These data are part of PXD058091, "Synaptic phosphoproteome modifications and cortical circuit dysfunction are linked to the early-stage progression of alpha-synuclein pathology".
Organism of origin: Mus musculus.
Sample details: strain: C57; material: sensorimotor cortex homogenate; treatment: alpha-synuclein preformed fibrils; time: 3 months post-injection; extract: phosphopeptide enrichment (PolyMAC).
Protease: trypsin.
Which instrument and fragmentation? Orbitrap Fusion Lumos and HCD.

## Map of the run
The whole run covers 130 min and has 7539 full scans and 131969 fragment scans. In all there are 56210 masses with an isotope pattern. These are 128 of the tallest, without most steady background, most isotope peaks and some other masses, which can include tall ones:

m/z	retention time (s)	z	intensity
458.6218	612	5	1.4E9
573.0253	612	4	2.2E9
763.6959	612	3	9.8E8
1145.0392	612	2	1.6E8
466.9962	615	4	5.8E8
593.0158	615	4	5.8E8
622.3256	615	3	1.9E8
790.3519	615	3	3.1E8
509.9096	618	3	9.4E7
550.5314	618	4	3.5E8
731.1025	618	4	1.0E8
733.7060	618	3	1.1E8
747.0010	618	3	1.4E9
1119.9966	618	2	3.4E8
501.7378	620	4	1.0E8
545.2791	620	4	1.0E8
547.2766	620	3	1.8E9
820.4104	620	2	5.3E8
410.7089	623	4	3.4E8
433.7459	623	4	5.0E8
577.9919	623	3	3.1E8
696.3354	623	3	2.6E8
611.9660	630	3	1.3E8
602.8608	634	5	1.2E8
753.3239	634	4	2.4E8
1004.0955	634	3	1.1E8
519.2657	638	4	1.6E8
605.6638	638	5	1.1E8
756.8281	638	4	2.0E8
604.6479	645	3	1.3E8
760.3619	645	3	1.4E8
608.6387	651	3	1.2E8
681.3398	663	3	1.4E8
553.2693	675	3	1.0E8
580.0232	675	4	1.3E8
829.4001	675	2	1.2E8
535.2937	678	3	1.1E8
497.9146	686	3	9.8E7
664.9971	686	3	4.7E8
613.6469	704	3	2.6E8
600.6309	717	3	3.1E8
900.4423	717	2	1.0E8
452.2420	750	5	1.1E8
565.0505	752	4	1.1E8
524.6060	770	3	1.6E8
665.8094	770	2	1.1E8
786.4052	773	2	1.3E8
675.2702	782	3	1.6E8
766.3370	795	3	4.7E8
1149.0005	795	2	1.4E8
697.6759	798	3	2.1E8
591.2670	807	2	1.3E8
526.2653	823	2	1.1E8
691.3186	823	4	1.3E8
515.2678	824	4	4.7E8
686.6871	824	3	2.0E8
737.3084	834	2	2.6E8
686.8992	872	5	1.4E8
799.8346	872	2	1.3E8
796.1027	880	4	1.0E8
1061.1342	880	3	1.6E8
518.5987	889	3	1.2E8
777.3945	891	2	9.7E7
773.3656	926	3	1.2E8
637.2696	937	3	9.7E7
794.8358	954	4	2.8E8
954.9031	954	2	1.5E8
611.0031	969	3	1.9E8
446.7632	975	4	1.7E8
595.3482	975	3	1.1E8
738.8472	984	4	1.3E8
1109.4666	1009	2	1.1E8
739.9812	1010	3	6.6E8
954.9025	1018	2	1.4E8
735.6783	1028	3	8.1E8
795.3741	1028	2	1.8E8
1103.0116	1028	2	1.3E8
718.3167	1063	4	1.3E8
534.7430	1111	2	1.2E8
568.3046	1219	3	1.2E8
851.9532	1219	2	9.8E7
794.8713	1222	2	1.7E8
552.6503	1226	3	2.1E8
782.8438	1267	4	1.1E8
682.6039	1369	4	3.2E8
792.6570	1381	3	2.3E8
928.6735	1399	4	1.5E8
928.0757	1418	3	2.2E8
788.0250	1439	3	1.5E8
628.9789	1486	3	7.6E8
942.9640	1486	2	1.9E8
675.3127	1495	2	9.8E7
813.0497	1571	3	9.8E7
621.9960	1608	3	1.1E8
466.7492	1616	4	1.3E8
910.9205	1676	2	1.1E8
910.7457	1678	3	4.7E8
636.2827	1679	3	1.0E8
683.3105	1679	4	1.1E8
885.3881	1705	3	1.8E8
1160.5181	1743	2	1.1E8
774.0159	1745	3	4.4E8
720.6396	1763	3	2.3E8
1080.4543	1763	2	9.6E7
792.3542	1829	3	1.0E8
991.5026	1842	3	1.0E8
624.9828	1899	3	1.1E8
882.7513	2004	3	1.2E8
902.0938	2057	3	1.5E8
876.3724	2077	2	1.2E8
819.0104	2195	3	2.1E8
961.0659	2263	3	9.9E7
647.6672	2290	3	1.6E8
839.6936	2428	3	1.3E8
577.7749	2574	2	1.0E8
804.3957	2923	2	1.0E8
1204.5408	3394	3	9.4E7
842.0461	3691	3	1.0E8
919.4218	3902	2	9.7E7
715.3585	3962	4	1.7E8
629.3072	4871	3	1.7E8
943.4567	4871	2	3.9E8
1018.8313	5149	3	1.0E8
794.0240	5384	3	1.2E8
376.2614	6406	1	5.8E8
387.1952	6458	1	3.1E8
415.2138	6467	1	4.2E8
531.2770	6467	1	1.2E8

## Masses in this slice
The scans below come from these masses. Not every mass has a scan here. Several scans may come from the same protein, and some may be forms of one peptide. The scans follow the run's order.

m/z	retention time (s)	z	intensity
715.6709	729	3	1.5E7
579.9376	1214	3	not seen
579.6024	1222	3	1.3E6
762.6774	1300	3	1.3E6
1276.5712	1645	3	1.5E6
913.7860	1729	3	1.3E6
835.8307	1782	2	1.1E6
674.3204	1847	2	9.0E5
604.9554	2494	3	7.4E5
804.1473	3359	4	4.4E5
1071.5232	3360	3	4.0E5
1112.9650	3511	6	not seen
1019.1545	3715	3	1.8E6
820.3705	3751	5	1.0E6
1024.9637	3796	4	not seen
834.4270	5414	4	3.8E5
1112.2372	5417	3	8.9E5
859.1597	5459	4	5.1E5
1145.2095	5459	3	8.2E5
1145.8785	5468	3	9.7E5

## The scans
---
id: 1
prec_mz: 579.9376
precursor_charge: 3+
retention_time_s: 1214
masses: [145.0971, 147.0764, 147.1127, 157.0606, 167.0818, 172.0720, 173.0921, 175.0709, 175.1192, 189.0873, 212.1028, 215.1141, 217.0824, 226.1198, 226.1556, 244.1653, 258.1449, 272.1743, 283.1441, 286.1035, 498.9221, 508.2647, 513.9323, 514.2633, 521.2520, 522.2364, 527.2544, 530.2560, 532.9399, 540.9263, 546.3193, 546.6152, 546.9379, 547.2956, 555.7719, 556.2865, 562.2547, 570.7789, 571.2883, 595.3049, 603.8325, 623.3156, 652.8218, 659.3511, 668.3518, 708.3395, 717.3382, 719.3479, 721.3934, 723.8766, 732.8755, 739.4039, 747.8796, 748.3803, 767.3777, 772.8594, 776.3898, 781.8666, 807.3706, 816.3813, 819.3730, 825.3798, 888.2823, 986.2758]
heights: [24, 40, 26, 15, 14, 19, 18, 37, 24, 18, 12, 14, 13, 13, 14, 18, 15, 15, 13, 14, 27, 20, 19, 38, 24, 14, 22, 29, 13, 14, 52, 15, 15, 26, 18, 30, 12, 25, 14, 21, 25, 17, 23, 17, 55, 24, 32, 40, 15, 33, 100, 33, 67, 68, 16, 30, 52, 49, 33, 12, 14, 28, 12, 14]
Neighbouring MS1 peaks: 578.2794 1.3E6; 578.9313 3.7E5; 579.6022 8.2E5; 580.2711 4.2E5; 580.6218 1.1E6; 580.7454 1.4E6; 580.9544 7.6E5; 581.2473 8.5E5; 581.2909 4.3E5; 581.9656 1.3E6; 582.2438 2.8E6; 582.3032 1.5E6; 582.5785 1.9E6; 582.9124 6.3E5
First choice: SSEEDLRT(+79.97)PPRPVSS isolated at M+1 95%
Protein: Isoform 14 of MAP kinase-activating death domain protein (Madd, Q80U28-14) (or a close relative)
Marked peaks: 739.4039: y7 | 595.3049: y10^2 | 652.8218: y11^2 | 717.3382: y12^2 | 781.8666: y13^2 | 825.3798: y14^2 | 175.0709: b2 | 772.8594: b13^2 | 816.3813: b14^2 | 721.3934: y7-H2O | 530.2560: y9-NH3^2 | 546.3193: y10-H3PO4^2 | 603.8325: y11-H3PO4^2 | 668.3518: y12-H3PO4^2 | 708.3395: y12-H2O^2 | 732.8755: y13-H3PO4^2 | 776.3898: y14-H3PO4^2 | 157.0606: b2-H2O | 286.1035: b3-H2O | 723.8766: b13-H3PO4^2 | 767.3777: b14-H3PO4^2 | 807.3706: b14-H2O^2 | 147.0764: a2 | 546.9379: prec-H3PO4^3 | 189.0873: SE-CO internal | 217.0824: SE internal | 514.2633: EDLR internal

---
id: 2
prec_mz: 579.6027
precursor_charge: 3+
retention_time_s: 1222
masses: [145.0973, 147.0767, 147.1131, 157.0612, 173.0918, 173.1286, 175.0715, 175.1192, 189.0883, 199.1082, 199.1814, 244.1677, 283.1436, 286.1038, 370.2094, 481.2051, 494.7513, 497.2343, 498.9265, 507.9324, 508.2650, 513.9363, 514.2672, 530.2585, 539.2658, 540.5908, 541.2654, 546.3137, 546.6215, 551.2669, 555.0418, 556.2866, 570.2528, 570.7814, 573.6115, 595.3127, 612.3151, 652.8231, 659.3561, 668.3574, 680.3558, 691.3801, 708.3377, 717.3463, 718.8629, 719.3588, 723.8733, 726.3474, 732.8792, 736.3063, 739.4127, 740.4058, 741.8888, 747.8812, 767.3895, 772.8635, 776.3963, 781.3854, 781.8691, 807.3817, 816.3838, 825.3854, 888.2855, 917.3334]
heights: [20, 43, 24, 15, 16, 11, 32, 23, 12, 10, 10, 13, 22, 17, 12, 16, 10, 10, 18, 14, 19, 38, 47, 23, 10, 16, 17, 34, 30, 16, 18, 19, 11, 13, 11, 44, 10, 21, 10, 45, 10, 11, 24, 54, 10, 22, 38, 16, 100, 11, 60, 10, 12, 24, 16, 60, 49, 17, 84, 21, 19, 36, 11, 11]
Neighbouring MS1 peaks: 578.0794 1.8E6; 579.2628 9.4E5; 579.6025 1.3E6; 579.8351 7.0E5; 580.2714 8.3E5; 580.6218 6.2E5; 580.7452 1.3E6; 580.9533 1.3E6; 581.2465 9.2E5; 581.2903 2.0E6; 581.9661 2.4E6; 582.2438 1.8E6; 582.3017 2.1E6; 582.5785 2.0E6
First choice: SSEEDLRT(+79.97)PPRPVSS 99%
Protein: Isoform 14 of MAP kinase-activating death domain protein (Madd, Q80U28-14) (or a close relative)
Marked peaks: 739.4127: y7 | 370.2094: y7^2 | 595.3127: y10^2 | 652.8231: y11^2 | 717.3463: y12^2 | 781.8691: y13^2 | 825.3854: y14^2 | 175.0715: b2 | 772.8635: b13^2 | 816.3838: b14^2 | 530.2585: y9-NH3^2 | 668.3574: y12-H3PO4^2 | 708.3377: y12-H2O^2 | 732.8792: y13-H3PO4^2 | 776.3963: y14-H3PO4^2 | 157.0612: b2-H2O | 286.1038: b3-H2O | 723.8733: b13-H3PO4^2 | 767.3895: b14-H3PO4^2 | 807.3817: b14-H2O^2 | 147.0767: a2 | 514.2672: EDLR internal

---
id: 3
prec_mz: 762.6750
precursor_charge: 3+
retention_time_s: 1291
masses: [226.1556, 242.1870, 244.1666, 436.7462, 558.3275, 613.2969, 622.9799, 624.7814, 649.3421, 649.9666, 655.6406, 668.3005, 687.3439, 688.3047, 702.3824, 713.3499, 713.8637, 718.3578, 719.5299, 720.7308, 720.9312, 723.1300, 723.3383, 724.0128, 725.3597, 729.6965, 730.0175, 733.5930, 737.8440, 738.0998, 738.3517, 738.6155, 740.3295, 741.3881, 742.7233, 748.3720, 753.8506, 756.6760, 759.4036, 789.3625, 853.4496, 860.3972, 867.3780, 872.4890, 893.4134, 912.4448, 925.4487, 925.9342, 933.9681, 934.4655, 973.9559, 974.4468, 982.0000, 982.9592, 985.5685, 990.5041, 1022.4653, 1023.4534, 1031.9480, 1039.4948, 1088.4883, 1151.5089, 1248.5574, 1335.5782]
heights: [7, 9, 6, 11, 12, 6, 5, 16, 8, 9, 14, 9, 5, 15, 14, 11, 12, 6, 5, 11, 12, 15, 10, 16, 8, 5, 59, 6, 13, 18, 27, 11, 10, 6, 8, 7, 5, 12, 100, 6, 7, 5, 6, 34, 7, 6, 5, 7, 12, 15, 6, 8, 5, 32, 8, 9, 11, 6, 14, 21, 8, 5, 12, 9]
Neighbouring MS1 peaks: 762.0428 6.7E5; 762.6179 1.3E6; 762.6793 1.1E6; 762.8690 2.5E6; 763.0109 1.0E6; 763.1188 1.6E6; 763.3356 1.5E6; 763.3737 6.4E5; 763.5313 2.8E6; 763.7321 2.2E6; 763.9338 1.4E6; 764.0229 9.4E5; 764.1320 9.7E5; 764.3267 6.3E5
First choice: ERQESLKS(+79.97)PEEEDQQAFR 55%; else ERQES(+79.97)LKSPEEEDQQAFR 30%
Protein: Nestin (Nes, Q6P5H2)
Marked peaks, assuming the first: 649.3421: y5 | 893.4134: y7 | 1022.4653: y8 | 1151.5089: y9 | 1248.5574: y10 | 624.7814: y10^2 | 723.3383: y12-H3PO4^2 | 725.3597: b6-H2O | 853.4496: b7-H2O | 688.3047: b11-H2O^2 | 730.0175: prec-H3PO4^3 | 756.6760: prec-H2O^3

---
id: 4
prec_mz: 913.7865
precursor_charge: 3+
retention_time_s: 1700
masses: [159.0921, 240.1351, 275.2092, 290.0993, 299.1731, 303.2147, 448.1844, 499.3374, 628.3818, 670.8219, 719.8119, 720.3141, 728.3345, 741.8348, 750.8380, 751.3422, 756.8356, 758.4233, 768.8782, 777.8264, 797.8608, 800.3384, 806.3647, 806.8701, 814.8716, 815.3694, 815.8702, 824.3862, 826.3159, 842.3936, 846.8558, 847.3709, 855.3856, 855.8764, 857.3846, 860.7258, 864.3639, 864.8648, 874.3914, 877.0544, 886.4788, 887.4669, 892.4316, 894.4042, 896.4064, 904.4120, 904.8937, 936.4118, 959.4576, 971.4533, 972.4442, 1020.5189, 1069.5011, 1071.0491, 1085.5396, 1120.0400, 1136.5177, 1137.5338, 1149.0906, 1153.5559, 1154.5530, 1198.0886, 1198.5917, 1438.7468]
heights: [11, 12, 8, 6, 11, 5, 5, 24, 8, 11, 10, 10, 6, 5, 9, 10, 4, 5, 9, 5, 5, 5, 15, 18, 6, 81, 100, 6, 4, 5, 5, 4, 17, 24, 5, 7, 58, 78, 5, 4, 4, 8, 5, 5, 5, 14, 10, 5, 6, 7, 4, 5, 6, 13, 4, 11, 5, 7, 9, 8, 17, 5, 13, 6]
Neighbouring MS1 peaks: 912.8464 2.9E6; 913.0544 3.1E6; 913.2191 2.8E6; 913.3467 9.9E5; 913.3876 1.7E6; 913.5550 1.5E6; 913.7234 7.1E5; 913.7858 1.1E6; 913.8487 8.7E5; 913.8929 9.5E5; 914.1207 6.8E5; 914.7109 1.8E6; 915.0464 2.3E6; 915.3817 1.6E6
First choice: MAATAGGGPGAAAGAVGAGGAAAAS(+79.97)GLAVYRR isolated at M+1 25%; else MAAT(+79.97)AGGGPGAAAGAVGAGGAAAASGLAVYRR isolated at M+1 15%; else SVSARS(+79.97)RSPSPSPLPSPSPGSGPSAGPR 15%; else MAATAGGGPGAAAGAVGAGGAAAASGLAVY(+79.97)RR isolated at M+1 5%; else something unlisted 40%
Protein: SWI/SNF complex subunit SMARCC1 (Smarcc1, P97496), if the peptide is right
Marked peaks, assuming the first: 842.3936: b11 | 824.3862: b11-H2O

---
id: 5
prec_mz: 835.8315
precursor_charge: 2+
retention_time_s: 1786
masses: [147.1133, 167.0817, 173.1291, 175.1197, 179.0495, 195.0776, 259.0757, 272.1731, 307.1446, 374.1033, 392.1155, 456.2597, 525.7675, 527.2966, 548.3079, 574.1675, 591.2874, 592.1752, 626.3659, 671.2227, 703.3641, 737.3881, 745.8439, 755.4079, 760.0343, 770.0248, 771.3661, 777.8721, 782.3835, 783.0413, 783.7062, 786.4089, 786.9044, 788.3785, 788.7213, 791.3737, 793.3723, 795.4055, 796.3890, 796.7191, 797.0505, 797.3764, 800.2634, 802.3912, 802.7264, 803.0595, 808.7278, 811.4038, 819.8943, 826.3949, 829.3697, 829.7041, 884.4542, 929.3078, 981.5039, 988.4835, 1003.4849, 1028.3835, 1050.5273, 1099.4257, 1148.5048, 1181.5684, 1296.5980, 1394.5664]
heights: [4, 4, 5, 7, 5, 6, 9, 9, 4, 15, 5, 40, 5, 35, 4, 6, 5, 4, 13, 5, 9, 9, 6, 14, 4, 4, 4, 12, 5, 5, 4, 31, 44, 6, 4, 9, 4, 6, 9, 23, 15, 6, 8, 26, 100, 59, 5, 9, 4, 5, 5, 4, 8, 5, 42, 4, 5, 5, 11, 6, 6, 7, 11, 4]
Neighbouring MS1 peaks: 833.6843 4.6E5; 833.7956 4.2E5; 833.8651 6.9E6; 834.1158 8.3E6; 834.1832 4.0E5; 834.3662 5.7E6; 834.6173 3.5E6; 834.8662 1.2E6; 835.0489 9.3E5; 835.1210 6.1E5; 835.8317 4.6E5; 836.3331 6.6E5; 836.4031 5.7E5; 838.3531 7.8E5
First choice: EM(+15.99)DMS(+79.97)PEEVAPSPR 99%
Protein: E3 ubiquitin-protein ligase TRIM32 (Trim32, Q8CH72)
Marked peaks: 175.1197: y1 | 272.1731: y2 | 456.2597: y4 | 527.2966: y5 | 626.3659: y6 | 755.4079: y7 | 884.4542: y8 | 981.5039: y9 | 1148.5048: y10 | 1394.5664: y12 | 392.1155: b3 | 1050.5273: y10-H3PO4 | 525.7675: y10-H3PO4^2 | 1181.5684: y11-H3PO4 | 591.2874: y11-H3PO4^2 | 1296.5980: y12-H3PO4 | 259.0757: b2-H2O | 374.1033: b3-H2O | 592.1752: b5-H3PO4

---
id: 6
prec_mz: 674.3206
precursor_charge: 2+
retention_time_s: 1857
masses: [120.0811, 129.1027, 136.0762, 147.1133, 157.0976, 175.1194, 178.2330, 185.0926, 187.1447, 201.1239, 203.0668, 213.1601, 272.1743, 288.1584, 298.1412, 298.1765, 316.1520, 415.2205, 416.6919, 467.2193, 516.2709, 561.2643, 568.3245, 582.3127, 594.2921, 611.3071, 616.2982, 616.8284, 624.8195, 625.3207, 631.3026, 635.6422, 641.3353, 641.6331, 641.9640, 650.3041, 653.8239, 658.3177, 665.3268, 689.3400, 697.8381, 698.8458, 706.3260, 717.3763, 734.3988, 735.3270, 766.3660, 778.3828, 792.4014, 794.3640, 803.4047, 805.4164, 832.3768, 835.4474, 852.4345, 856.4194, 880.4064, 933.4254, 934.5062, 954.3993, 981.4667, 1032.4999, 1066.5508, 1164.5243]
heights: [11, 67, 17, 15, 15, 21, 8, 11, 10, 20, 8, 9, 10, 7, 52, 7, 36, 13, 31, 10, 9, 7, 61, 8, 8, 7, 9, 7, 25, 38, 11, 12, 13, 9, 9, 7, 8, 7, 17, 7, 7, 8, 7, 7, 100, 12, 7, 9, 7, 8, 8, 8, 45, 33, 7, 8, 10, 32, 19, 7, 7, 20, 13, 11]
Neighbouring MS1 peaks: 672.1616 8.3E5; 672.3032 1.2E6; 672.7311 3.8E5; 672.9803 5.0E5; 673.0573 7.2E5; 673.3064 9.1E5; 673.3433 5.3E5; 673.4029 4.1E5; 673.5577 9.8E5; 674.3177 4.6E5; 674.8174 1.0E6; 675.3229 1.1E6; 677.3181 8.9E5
First choice: DSIVTPS(+79.97)PPQAR 99%
Protein: Mitochondrial fission factor (Mff, Q6PCP5)
Marked peaks: 175.1194: y1 | 568.3245: y5 | 735.3270: y6 | 832.3768: y7 | 416.6919: y7^2 | 933.4254: y8 | 467.2193: y8^2 | 1032.4999: y9 | 203.0668: b2 | 316.1520: b3 | 415.2205: b4 | 516.2709: b5 | 734.3988: y7-H3PO4 | 835.4474: y8-H3PO4 | 934.5062: y9-H3PO4 | 298.1412: b3-H2O | 288.1584: a3 | 665.3268: prec-H2O^2 | 201.1239: SI internal | 213.1601: IV internal | 298.1765: VTP internal

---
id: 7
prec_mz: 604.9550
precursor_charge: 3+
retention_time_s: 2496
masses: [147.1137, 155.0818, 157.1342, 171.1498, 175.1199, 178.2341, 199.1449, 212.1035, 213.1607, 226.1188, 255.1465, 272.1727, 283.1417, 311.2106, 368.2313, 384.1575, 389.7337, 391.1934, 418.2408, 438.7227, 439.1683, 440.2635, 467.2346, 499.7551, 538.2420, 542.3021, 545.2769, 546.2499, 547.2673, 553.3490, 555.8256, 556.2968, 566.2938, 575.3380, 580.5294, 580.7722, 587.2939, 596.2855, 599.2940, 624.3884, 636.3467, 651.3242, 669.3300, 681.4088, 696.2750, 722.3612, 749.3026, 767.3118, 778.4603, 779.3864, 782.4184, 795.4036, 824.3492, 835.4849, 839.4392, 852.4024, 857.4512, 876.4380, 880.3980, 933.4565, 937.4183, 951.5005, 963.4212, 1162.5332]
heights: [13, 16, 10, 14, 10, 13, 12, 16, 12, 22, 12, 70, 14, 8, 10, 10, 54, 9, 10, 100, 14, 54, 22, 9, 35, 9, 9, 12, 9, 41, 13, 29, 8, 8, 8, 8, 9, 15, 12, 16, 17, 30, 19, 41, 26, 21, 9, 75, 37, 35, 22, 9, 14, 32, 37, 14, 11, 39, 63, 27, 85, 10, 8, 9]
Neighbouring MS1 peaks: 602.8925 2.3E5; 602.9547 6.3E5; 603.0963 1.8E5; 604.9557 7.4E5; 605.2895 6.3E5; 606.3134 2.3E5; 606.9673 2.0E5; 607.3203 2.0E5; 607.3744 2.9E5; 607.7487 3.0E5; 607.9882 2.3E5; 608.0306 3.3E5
First choice: ATRS(+79.97)AEALGPGALVS(+79.97)PR 55%; else AT(+79.97)RSAEALGPGALVS(+79.97)PR 40%
Protein: Rho GTPase-activating protein 23 (Arhgap23, Q69ZH9)
Marked peaks, assuming the first: 175.1199: y1 | 272.1727: y2 | 439.1683: y3 | 538.2420: y4 | 651.3242: y5 | 722.3612: y6 | 779.3864: y7 | 876.4380: y8 | 438.7227: y8^2 | 933.4565: y9 | 467.2346: y9^2 | 696.2750: b6 | 767.3118: b7 | 384.1575: b7^2 | 880.3980: b8 | 937.4183: b9 | 546.2499: b11^2 | 1162.5332: b12 | 255.1465: y2-NH3 | 440.2635: y4-H3PO4 | 553.3490: y5-H3PO4 | 624.3884: y6-H3PO4 | 681.4088: y7-H3PO4 | 778.4603: y8-H3PO4 | 389.7337: y8-H3PO4^2 | 835.4849: y9-H3PO4 | 418.2408: y9-H3PO4^2 | 155.0818: b2-H2O | 669.3300: b7-H3PO4 | 749.3026: b7-H2O | 782.4184: b8-H3PO4 | 839.4392: b9-H3PO4 | 852.4024: a8 | 212.1035: GPG internal | 213.1607: LV internal | 226.1188: PGA internal | 283.1417: GPGA internal

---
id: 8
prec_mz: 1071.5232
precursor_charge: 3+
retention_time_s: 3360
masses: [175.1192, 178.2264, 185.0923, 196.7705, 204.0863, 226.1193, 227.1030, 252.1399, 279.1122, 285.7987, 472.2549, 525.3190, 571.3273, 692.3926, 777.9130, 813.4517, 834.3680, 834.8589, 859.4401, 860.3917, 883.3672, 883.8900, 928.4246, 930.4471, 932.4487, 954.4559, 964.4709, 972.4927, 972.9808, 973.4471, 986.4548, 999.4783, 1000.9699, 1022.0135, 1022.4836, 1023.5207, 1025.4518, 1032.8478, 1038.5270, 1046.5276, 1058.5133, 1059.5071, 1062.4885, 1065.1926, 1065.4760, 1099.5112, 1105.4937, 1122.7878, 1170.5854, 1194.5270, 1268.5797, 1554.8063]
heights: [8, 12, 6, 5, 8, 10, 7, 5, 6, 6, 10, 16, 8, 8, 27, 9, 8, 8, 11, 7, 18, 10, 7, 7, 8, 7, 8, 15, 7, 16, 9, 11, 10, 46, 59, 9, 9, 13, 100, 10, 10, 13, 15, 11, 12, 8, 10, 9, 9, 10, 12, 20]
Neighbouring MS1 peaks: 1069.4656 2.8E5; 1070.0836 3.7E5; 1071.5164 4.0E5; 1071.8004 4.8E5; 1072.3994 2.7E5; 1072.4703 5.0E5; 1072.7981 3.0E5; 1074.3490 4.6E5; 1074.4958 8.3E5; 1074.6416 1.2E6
First choice: RTVS(+79.97)VPSEGQFPEYPQEGTTKLEVPAER isolated at M+1 60%; else RT(+79.97)VSVPSEGQFPEYPQEGTTKLEVPAER isolated at M+1 20%; else RTVSVPS(+79.97)EGQFPEYPQEGTTKLEVPAER isolated at M+1 10%
Protein: RAS protein activator like 2 (Rasal2, E9PW37)
Marked peaks, assuming the first: 175.1192: y1 | 472.2549: y4 | 571.3273: y5 | 813.4517: y7 | 1554.8063: y14 | 777.9130: y14^2 | 859.4401: y15^2 | 972.4927: y17^2 | 1268.5797: b11 | 525.3190: b5-H3PO4 | 1023.5207: b10-H3PO4 | 1170.5854: b11-H3PO4 | 1038.5270: prec-H3PO4^3 | 1065.1926: prec-H2O^3

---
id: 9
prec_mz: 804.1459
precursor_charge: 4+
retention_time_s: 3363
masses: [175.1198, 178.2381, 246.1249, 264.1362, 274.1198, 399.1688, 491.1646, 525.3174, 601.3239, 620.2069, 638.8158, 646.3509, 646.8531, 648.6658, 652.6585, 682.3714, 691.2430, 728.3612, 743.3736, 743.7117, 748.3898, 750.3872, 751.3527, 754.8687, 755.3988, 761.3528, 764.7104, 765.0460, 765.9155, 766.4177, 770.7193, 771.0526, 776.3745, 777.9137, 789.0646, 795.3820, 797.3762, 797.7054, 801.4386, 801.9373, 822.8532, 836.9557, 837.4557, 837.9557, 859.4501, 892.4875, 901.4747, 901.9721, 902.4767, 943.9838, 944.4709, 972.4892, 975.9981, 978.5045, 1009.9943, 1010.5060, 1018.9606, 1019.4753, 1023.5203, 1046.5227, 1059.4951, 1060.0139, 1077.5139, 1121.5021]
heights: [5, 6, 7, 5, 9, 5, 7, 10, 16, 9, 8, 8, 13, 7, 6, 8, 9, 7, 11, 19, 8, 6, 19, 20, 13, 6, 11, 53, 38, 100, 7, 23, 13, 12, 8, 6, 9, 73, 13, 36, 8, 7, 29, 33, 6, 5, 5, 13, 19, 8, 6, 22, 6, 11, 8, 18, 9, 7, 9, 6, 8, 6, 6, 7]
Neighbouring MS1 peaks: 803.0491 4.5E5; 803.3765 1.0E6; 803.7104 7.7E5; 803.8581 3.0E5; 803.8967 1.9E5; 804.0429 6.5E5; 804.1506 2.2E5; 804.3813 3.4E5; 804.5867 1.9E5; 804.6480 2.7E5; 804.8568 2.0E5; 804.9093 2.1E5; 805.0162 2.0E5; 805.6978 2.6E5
First choice: not identified

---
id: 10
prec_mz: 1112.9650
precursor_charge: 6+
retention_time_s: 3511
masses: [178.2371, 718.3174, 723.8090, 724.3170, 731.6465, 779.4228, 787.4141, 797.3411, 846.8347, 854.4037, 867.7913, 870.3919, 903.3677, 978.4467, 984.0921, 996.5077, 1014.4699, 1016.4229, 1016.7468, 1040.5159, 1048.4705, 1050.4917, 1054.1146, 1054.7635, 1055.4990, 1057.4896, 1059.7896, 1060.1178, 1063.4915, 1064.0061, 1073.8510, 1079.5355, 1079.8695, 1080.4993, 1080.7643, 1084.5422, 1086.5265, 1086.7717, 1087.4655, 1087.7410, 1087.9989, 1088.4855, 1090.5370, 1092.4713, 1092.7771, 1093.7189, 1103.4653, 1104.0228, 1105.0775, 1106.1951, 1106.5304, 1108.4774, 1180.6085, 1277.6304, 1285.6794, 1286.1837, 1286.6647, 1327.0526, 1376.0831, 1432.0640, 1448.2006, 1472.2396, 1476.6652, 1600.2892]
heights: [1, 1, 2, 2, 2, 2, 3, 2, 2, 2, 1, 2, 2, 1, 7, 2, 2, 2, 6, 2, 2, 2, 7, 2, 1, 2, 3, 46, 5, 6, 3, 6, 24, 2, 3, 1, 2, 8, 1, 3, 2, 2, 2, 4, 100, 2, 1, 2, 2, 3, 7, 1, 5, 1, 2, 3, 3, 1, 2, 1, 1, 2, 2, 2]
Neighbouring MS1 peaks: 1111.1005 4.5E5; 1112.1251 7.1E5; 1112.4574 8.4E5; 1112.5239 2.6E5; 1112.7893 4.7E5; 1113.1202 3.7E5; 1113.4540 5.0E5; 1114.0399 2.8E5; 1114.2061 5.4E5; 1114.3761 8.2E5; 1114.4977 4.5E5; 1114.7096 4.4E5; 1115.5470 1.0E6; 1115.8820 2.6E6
First choice: none found

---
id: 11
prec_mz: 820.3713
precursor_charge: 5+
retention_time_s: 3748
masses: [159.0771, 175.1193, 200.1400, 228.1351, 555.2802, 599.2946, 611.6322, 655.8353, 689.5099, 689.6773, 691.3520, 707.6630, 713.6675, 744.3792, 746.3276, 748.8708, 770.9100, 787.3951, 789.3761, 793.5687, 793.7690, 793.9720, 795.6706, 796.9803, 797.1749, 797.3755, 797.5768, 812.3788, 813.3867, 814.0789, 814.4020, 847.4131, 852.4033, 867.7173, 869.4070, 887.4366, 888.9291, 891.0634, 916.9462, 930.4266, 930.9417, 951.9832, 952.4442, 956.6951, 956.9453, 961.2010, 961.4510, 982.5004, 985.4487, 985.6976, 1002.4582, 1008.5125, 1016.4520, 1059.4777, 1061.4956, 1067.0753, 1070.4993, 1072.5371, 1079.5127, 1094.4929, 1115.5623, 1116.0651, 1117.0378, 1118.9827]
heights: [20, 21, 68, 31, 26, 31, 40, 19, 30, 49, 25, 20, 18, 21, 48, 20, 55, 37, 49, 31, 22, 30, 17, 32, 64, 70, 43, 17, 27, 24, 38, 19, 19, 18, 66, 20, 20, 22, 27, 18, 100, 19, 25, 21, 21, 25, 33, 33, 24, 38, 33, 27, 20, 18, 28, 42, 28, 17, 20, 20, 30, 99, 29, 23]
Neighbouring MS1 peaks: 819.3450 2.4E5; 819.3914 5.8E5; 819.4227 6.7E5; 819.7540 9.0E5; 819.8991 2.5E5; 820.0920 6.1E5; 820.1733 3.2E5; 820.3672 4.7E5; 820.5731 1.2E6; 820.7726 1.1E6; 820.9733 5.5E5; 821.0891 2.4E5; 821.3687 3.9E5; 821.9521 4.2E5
First choice: SASQDRLEDVTTHHPWPC(+57.02)STS(+79.97)QDALSQLGQEGWHR isolated at M+1 60%; else SASQDRLEDVTTHHPWPC(+57.02)S(+79.97)TSQDALSQLGQEGWHR isolated at M+1 20%; else SASQDRLEDVTTHHPWPC(+57.02)ST(+79.97)SQDALSQLGQEGWHR isolated at M+1 10%
Protein: Rho GTPase-activating protein 23 (Arhgap23, Q69ZH9)
Marked peaks, assuming the first: 175.1193: y1 | 555.2802: y4 | 812.3788: y6 | 869.4070: y7 | 982.5004: y8 | 599.2946: y10^2 | 655.8353: y11^2 | 691.3520: y12^2 | 748.8708: y13^2 | 1118.9827: y19^2 | 746.3276: y19^3 | 159.0771: b2 | 887.4366: b8 | 1002.4582: b9 | 789.3761: b14^2 | 930.9417: b16^2 | 1059.4777: b18^2 | 867.7173: b22^3 | 847.4131: y15-H3PO4^2 | 1094.4929: b19-NH3^2 | 813.3867: y6 isotope

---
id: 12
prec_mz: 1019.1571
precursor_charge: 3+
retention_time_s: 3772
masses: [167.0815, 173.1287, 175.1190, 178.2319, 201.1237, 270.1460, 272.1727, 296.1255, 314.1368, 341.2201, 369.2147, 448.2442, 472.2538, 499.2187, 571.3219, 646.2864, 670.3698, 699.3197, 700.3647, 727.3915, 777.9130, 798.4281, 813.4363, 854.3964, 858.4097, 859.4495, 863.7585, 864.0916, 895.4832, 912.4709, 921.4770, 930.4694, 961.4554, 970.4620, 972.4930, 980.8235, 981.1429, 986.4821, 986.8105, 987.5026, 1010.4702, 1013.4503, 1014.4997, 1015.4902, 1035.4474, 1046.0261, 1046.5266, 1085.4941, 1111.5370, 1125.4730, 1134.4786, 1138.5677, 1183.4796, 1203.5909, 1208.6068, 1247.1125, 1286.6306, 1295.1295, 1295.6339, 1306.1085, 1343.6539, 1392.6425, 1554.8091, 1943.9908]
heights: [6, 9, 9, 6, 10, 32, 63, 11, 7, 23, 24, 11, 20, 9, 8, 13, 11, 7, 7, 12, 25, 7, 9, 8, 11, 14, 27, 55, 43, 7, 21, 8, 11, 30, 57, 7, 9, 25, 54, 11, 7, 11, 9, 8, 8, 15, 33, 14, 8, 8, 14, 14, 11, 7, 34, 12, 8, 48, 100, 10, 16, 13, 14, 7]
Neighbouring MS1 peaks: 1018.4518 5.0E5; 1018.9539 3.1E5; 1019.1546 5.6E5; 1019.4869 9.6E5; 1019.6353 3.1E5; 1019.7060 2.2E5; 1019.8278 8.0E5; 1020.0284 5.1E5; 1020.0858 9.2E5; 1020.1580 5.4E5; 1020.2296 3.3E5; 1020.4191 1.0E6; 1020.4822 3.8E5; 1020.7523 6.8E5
First choice: TVS(+79.97)VPSEGQFPEYPQEGTTKLEVPAER 85%; else T(+79.97)VSVPSEGQFPEYPQEGTTKLEVPAER 15%
Protein: RAS protein activator like 2 (Rasal2, E9PW37)
Marked peaks, assuming the first: 175.1190: y1 | 472.2538: y4 | 571.3219: y5 | 700.3647: y6 | 1554.8091: y14 | 777.9130: y14^2 | 859.4495: y15^2 | 1943.9908: y17 | 972.4930: y17^2 | 1046.0261: y18^2 | 1138.5677: y20^2 | 1295.1295: y23^2 | 201.1237: b2 | 1286.6306: y23-NH3^2 | 270.1460: b3-H3PO4 | 369.2147: b4-H3PO4 | 1014.4997: b10-H3PO4 | 1111.5370: b11-H3PO4 | 173.1287: a2 | 986.4821: prec-H3PO4^3 | 296.1255: PSE-H2O internal | 314.1368: PSE internal | 499.2187: PSEGQ internal | 646.2864: PSEGQF internal | 986.8105: prec-H3PO4^3 isotope | 1046.5266: y18^2 isotope | 1295.6339: y23^2 isotope

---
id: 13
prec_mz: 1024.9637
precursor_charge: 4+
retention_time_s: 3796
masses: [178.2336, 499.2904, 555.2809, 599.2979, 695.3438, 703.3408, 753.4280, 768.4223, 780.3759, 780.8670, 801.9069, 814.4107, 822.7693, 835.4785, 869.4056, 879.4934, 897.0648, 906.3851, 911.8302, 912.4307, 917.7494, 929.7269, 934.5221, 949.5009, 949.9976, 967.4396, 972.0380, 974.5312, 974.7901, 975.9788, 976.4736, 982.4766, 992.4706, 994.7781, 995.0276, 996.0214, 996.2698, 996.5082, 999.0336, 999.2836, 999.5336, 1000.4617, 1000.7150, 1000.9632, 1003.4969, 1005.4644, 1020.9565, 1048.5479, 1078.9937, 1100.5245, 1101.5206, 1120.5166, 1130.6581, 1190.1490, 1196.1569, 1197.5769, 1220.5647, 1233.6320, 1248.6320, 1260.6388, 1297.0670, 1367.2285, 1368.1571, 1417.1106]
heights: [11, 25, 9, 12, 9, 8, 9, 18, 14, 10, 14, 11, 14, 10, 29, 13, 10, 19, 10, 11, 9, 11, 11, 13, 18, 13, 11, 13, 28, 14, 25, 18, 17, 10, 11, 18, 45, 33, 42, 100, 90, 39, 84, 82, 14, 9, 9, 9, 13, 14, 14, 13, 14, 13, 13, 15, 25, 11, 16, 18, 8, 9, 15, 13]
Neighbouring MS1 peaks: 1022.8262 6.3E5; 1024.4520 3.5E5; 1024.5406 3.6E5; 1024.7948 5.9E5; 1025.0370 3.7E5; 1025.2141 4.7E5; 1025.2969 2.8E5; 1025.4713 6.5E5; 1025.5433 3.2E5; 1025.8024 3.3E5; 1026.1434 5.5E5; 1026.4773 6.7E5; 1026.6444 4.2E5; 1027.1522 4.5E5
First choice: S(+79.97)ASQDRLEDVTTHHPWPC(+57.02)STSQDALSQLGQEGWHR 30%; else SASQDRLEDVT(+79.97)THHPWPC(+57.02)STSQDALSQLGQEGWHR 10%; else SASQDRLEDVTT(+79.97)HHPWPC(+57.02)STSQDALSQLGQEGWHR 10%; else SAS(+79.97)QDRLEDVTTHHPWPC(+57.02)STSQDALSQLGQEGWHR 10%; else something unlisted 40%
Protein: Rho GTPase-activating protein 23 (Arhgap23, Q69ZH9), if the peptide is right
Marked peaks, assuming the first: 555.2809: y4 | 869.4056: y7 | 982.4766: y8 | 1197.5769: y10 | 599.2979: y10^2 | 1078.9937: y19^2 | 1220.5647: y21^2 | 929.7269: b24^3 | 780.3759: b14-H3PO4^2 | 1000.4617: prec-H3PO4^4 | 1000.7150: prec-H3PO4^4 isotope | 1000.9632: prec-H3PO4^4 2nd isotope

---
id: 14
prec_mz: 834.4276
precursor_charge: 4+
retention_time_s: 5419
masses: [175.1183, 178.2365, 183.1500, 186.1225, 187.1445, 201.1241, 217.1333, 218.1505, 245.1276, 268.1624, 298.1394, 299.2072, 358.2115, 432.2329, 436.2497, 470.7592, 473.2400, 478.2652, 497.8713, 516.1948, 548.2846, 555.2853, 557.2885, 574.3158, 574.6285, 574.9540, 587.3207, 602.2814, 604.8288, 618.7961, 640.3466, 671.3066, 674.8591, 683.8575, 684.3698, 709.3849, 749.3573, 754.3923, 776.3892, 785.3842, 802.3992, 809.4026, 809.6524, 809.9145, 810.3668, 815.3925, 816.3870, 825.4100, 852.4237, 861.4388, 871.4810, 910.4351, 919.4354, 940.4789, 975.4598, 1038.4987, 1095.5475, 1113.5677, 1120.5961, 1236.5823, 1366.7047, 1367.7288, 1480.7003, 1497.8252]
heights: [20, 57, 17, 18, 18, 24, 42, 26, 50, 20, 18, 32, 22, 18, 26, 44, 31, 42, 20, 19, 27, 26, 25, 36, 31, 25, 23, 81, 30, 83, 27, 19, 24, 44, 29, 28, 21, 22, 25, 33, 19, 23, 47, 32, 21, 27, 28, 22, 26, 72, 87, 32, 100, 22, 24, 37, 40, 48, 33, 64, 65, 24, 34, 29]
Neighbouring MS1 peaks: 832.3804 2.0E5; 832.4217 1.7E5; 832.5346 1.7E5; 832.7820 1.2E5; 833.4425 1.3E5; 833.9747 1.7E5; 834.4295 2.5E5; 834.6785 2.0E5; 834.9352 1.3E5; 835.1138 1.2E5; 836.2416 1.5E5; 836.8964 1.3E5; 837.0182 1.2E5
First choice: KVAPLATTEDSLASIPFIDEPTS(+79.97)PSIDLQAK 90%
Protein: Rho GTPase-activating protein 23 (Arhgap23, Q69ZH9)
Marked peaks: 218.1505: y2 | 574.3158: y5 | 871.4810: y8 | 436.2497: y8^2 | 1038.4987: y9 | 1236.5823: y11 | 618.7961: y11^2 | 919.4354: y16^2 | 802.3992: y30^4 | 299.2072: b3 | 1113.5677: b11 | 557.2885: b11^2 | 1497.8252: b15 | 201.1241: y2-NH3 | 470.7592: y9-H3PO4^2 | 910.4351: y16-H2O^2 | 1095.5475: b11-H2O | 548.2846: b11-H2O^2 | 604.8288: b12-H2O^2 | 640.3466: b13-H2O^2 | 1366.7047: b14-H2O | 1367.7288: b14-NH3 | 683.8575: b14-H2O^2 | 684.3698: b14-NH3^2 | 809.9145: prec-H3PO4^4 | 217.1333: PF-CO internal | 245.1276: PF internal | 358.2115: IPF internal | 473.2400: PFID internal | 602.2814: PFIDE internal

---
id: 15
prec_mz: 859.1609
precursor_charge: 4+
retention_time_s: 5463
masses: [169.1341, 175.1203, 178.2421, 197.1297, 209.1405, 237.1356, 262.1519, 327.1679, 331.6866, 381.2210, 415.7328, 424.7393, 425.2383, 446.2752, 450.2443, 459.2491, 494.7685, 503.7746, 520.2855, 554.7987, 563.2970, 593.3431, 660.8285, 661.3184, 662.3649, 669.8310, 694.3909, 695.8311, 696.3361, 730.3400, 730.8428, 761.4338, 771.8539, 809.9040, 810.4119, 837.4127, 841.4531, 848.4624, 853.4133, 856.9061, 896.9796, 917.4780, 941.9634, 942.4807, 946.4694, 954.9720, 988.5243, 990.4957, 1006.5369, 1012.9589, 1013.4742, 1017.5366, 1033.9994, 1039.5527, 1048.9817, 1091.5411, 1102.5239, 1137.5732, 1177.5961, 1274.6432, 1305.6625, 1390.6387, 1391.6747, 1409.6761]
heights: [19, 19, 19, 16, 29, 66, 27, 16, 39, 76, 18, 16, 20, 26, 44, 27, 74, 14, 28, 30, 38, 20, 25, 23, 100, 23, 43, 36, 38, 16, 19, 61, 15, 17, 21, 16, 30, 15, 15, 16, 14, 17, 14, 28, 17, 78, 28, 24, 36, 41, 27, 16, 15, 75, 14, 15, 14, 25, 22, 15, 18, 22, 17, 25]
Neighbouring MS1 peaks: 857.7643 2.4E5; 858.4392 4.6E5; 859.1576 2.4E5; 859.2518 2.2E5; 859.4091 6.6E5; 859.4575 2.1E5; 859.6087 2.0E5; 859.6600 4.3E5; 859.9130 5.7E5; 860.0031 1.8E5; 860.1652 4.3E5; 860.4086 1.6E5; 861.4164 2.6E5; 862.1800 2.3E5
First choice: HVPASAVVSSAMNSAPVLGTS(+79.97)PSS(+79.97)PTFTFALSR 90%
Protein: Rho GTPase-activating protein 23 (Arhgap23, Q69ZH9)
Marked peaks: 175.1203: y1 | 262.1519: y2 | 446.2752: y4 | 593.3431: y5 | 694.3909: y6 | 841.4531: y7 | 1039.5527: y9 | 520.2855: y9^2 | 1390.6387: y12 | 695.8311: y12^2 | 1012.9589: y18^2 | 237.1356: b2 | 563.2970: b6 | 662.3649: b7 | 331.6866: b7^2 | 761.4338: b8 | 381.2210: b8^2 | 848.4624: b9 | 424.7393: b9^2 | 1006.5369: b11 | 503.7746: b11^2 | 1137.5732: b12 | 669.8310: b14^2 | 1409.6761: b15 | 554.7987: y10-H3PO4^2 | 730.3400: y13-H3PO4^2 | 415.7328: b9-H2O^2 | 917.4780: b10-H2O | 459.2491: b10-H2O^2 | 988.5243: b11-H2O | 494.7685: b11-H2O^2 | 660.8285: b14-H2O^2 | 661.3184: b14-NH3^2 | 1391.6747: b15-H2O | 696.3361: b15-H2O^2 | 1013.4742: b21-H2O^2 | 209.1405: a2 | 169.1341: VP-CO internal | 197.1297: VP internal | 327.1679: PASA internal | 730.8428: y13-H3PO4^2 isotope

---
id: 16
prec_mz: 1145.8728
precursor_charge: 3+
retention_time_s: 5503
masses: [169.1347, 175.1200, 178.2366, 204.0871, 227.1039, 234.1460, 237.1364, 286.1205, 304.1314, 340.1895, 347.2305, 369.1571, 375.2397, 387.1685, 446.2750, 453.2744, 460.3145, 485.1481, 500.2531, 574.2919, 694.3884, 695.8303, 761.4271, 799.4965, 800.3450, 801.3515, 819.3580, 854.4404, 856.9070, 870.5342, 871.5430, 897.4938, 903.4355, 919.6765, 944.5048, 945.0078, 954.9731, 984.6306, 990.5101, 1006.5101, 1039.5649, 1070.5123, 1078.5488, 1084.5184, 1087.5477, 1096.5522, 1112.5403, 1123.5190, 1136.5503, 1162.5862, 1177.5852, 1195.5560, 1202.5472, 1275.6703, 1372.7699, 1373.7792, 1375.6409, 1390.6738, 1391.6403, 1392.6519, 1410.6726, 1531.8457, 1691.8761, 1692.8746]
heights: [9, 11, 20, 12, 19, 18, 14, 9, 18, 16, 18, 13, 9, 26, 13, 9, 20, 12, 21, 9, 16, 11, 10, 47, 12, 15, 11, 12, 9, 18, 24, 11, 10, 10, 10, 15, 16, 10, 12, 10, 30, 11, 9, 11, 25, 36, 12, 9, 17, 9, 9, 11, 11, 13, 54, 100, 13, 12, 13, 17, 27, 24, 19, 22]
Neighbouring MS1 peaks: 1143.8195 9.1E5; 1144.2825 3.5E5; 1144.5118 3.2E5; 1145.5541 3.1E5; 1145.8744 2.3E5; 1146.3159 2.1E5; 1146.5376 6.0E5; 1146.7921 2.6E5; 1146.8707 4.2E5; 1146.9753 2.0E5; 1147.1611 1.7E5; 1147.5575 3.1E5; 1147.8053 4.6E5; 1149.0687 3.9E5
First choice: HVPASAVVS(+79.97)SAMN(+0.98)SAPVLGTSPS(+79.97)SPTFTFALSR isolated at M+1 20%; else HVPASAVVSSAMNSAPVLGTS(+79.97)PSS(+79.97)PTFTFALSR isolated at M+2 15%; else HVPASAVVS(+79.97)SAMNSAPVLGTSPSS(+79.97)PTFTFALSR isolated at M+2 10%; else HVPASAVVSS(+79.97)AMNSAPVLGTSPSS(+79.97)PTFTFALSR isolated at M+2 5%; else something unlisted 50%
Protein: Rho GTPase-activating protein 23 (Arhgap23, Q69ZH9), if the peptide is right
Marked peaks, assuming the first: 175.1200: y1 | 375.2397: y3 | 446.2750: y4 | 694.3884: y6 | 1039.5649: y9 | 695.8303: y12^2 | 237.1364: b2 | 761.4271: b8

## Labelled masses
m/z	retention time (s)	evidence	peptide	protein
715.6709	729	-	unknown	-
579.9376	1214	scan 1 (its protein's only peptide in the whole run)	SSEEDLRT(+79.97)PPRPVSS isolated at M+1	Madd (or a close relative) (rests on one peptide)
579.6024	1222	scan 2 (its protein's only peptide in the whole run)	SSEEDLRT(+79.97)PPRPVSS	Madd (or a close relative) (rests on one peptide)
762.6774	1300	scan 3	ERQESLKS(+79.97)PEEEDQQAFR (site uncertain)	Nes
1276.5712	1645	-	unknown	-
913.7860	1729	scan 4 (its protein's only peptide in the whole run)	MAATAGGGPGAAAGAVGAGGAAAAS(+79.97)GLAVYRR isolated at M+1 (only a guess)	Smarcc1, if the peptide is right (rests on one peptide)
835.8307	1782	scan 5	EM(+15.99)DMS(+79.97)PEEVAPSPR	Trim32
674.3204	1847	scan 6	DSIVTPS(+79.97)PPQAR	Mff
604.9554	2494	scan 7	ATRS(+79.97)AEALGPGALVS(+79.97)PR (site uncertain)	Arhgap23
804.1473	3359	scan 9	unknown	-
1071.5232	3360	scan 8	RTVS(+79.97)VPSEGQFPEYPQEGTTKLEVPAER isolated at M+1 (site uncertain)	Rasal2
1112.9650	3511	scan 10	unknown	-
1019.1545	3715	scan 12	TVS(+79.97)VPSEGQFPEYPQEGTTKLEVPAER (site uncertain)	Rasal2
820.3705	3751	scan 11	SASQDRLEDVTTHHPWPC(+57.02)STS(+79.97)QDALSQLGQEGWHR isolated at M+1 (site uncertain)	Arhgap23
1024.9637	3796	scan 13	S(+79.97)ASQDRLEDVTTHHPWPC(+57.02)STSQDALSQLGQEGWHR (only a guess)	Arhgap23, if the peptide is right
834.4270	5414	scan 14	KVAPLATTEDSLASIPFIDEPTS(+79.97)PSIDLQAK	Arhgap23
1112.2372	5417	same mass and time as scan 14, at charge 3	KVAPLATTEDSLASIPFIDEPTS(+79.97)PSIDLQAK	Arhgap23
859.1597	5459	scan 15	HVPASAVVSSAMNSAPVLGTS(+79.97)PSS(+79.97)PTFTFALSR	Arhgap23
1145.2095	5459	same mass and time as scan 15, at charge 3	HVPASAVVSSAMNSAPVLGTS(+79.97)PSS(+79.97)PTFTFALSR	Arhgap23
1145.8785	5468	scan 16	HVPASAVVS(+79.97)SAMN(+0.98)SAPVLGTSPS(+79.97)SPTFTFALSR isolated at M+1 (only a guess)	Arhgap23, if the peptide is right

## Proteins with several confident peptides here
- Scans 7, 11, 14 and 15: 4 peptides of Rho GTPase-activating protein 23 (Arhgap23, Q69ZH9). These scans cover residues 314-348, 358-374 and 528-591 of its 1483 residues. Scans 13 and 16 may belong here too.
- Scans 8 and 12: 2 peptides of RAS protein activator like 2 (Rasal2, E9PW37). These scans cover residues 130-157 of its 1286 residues.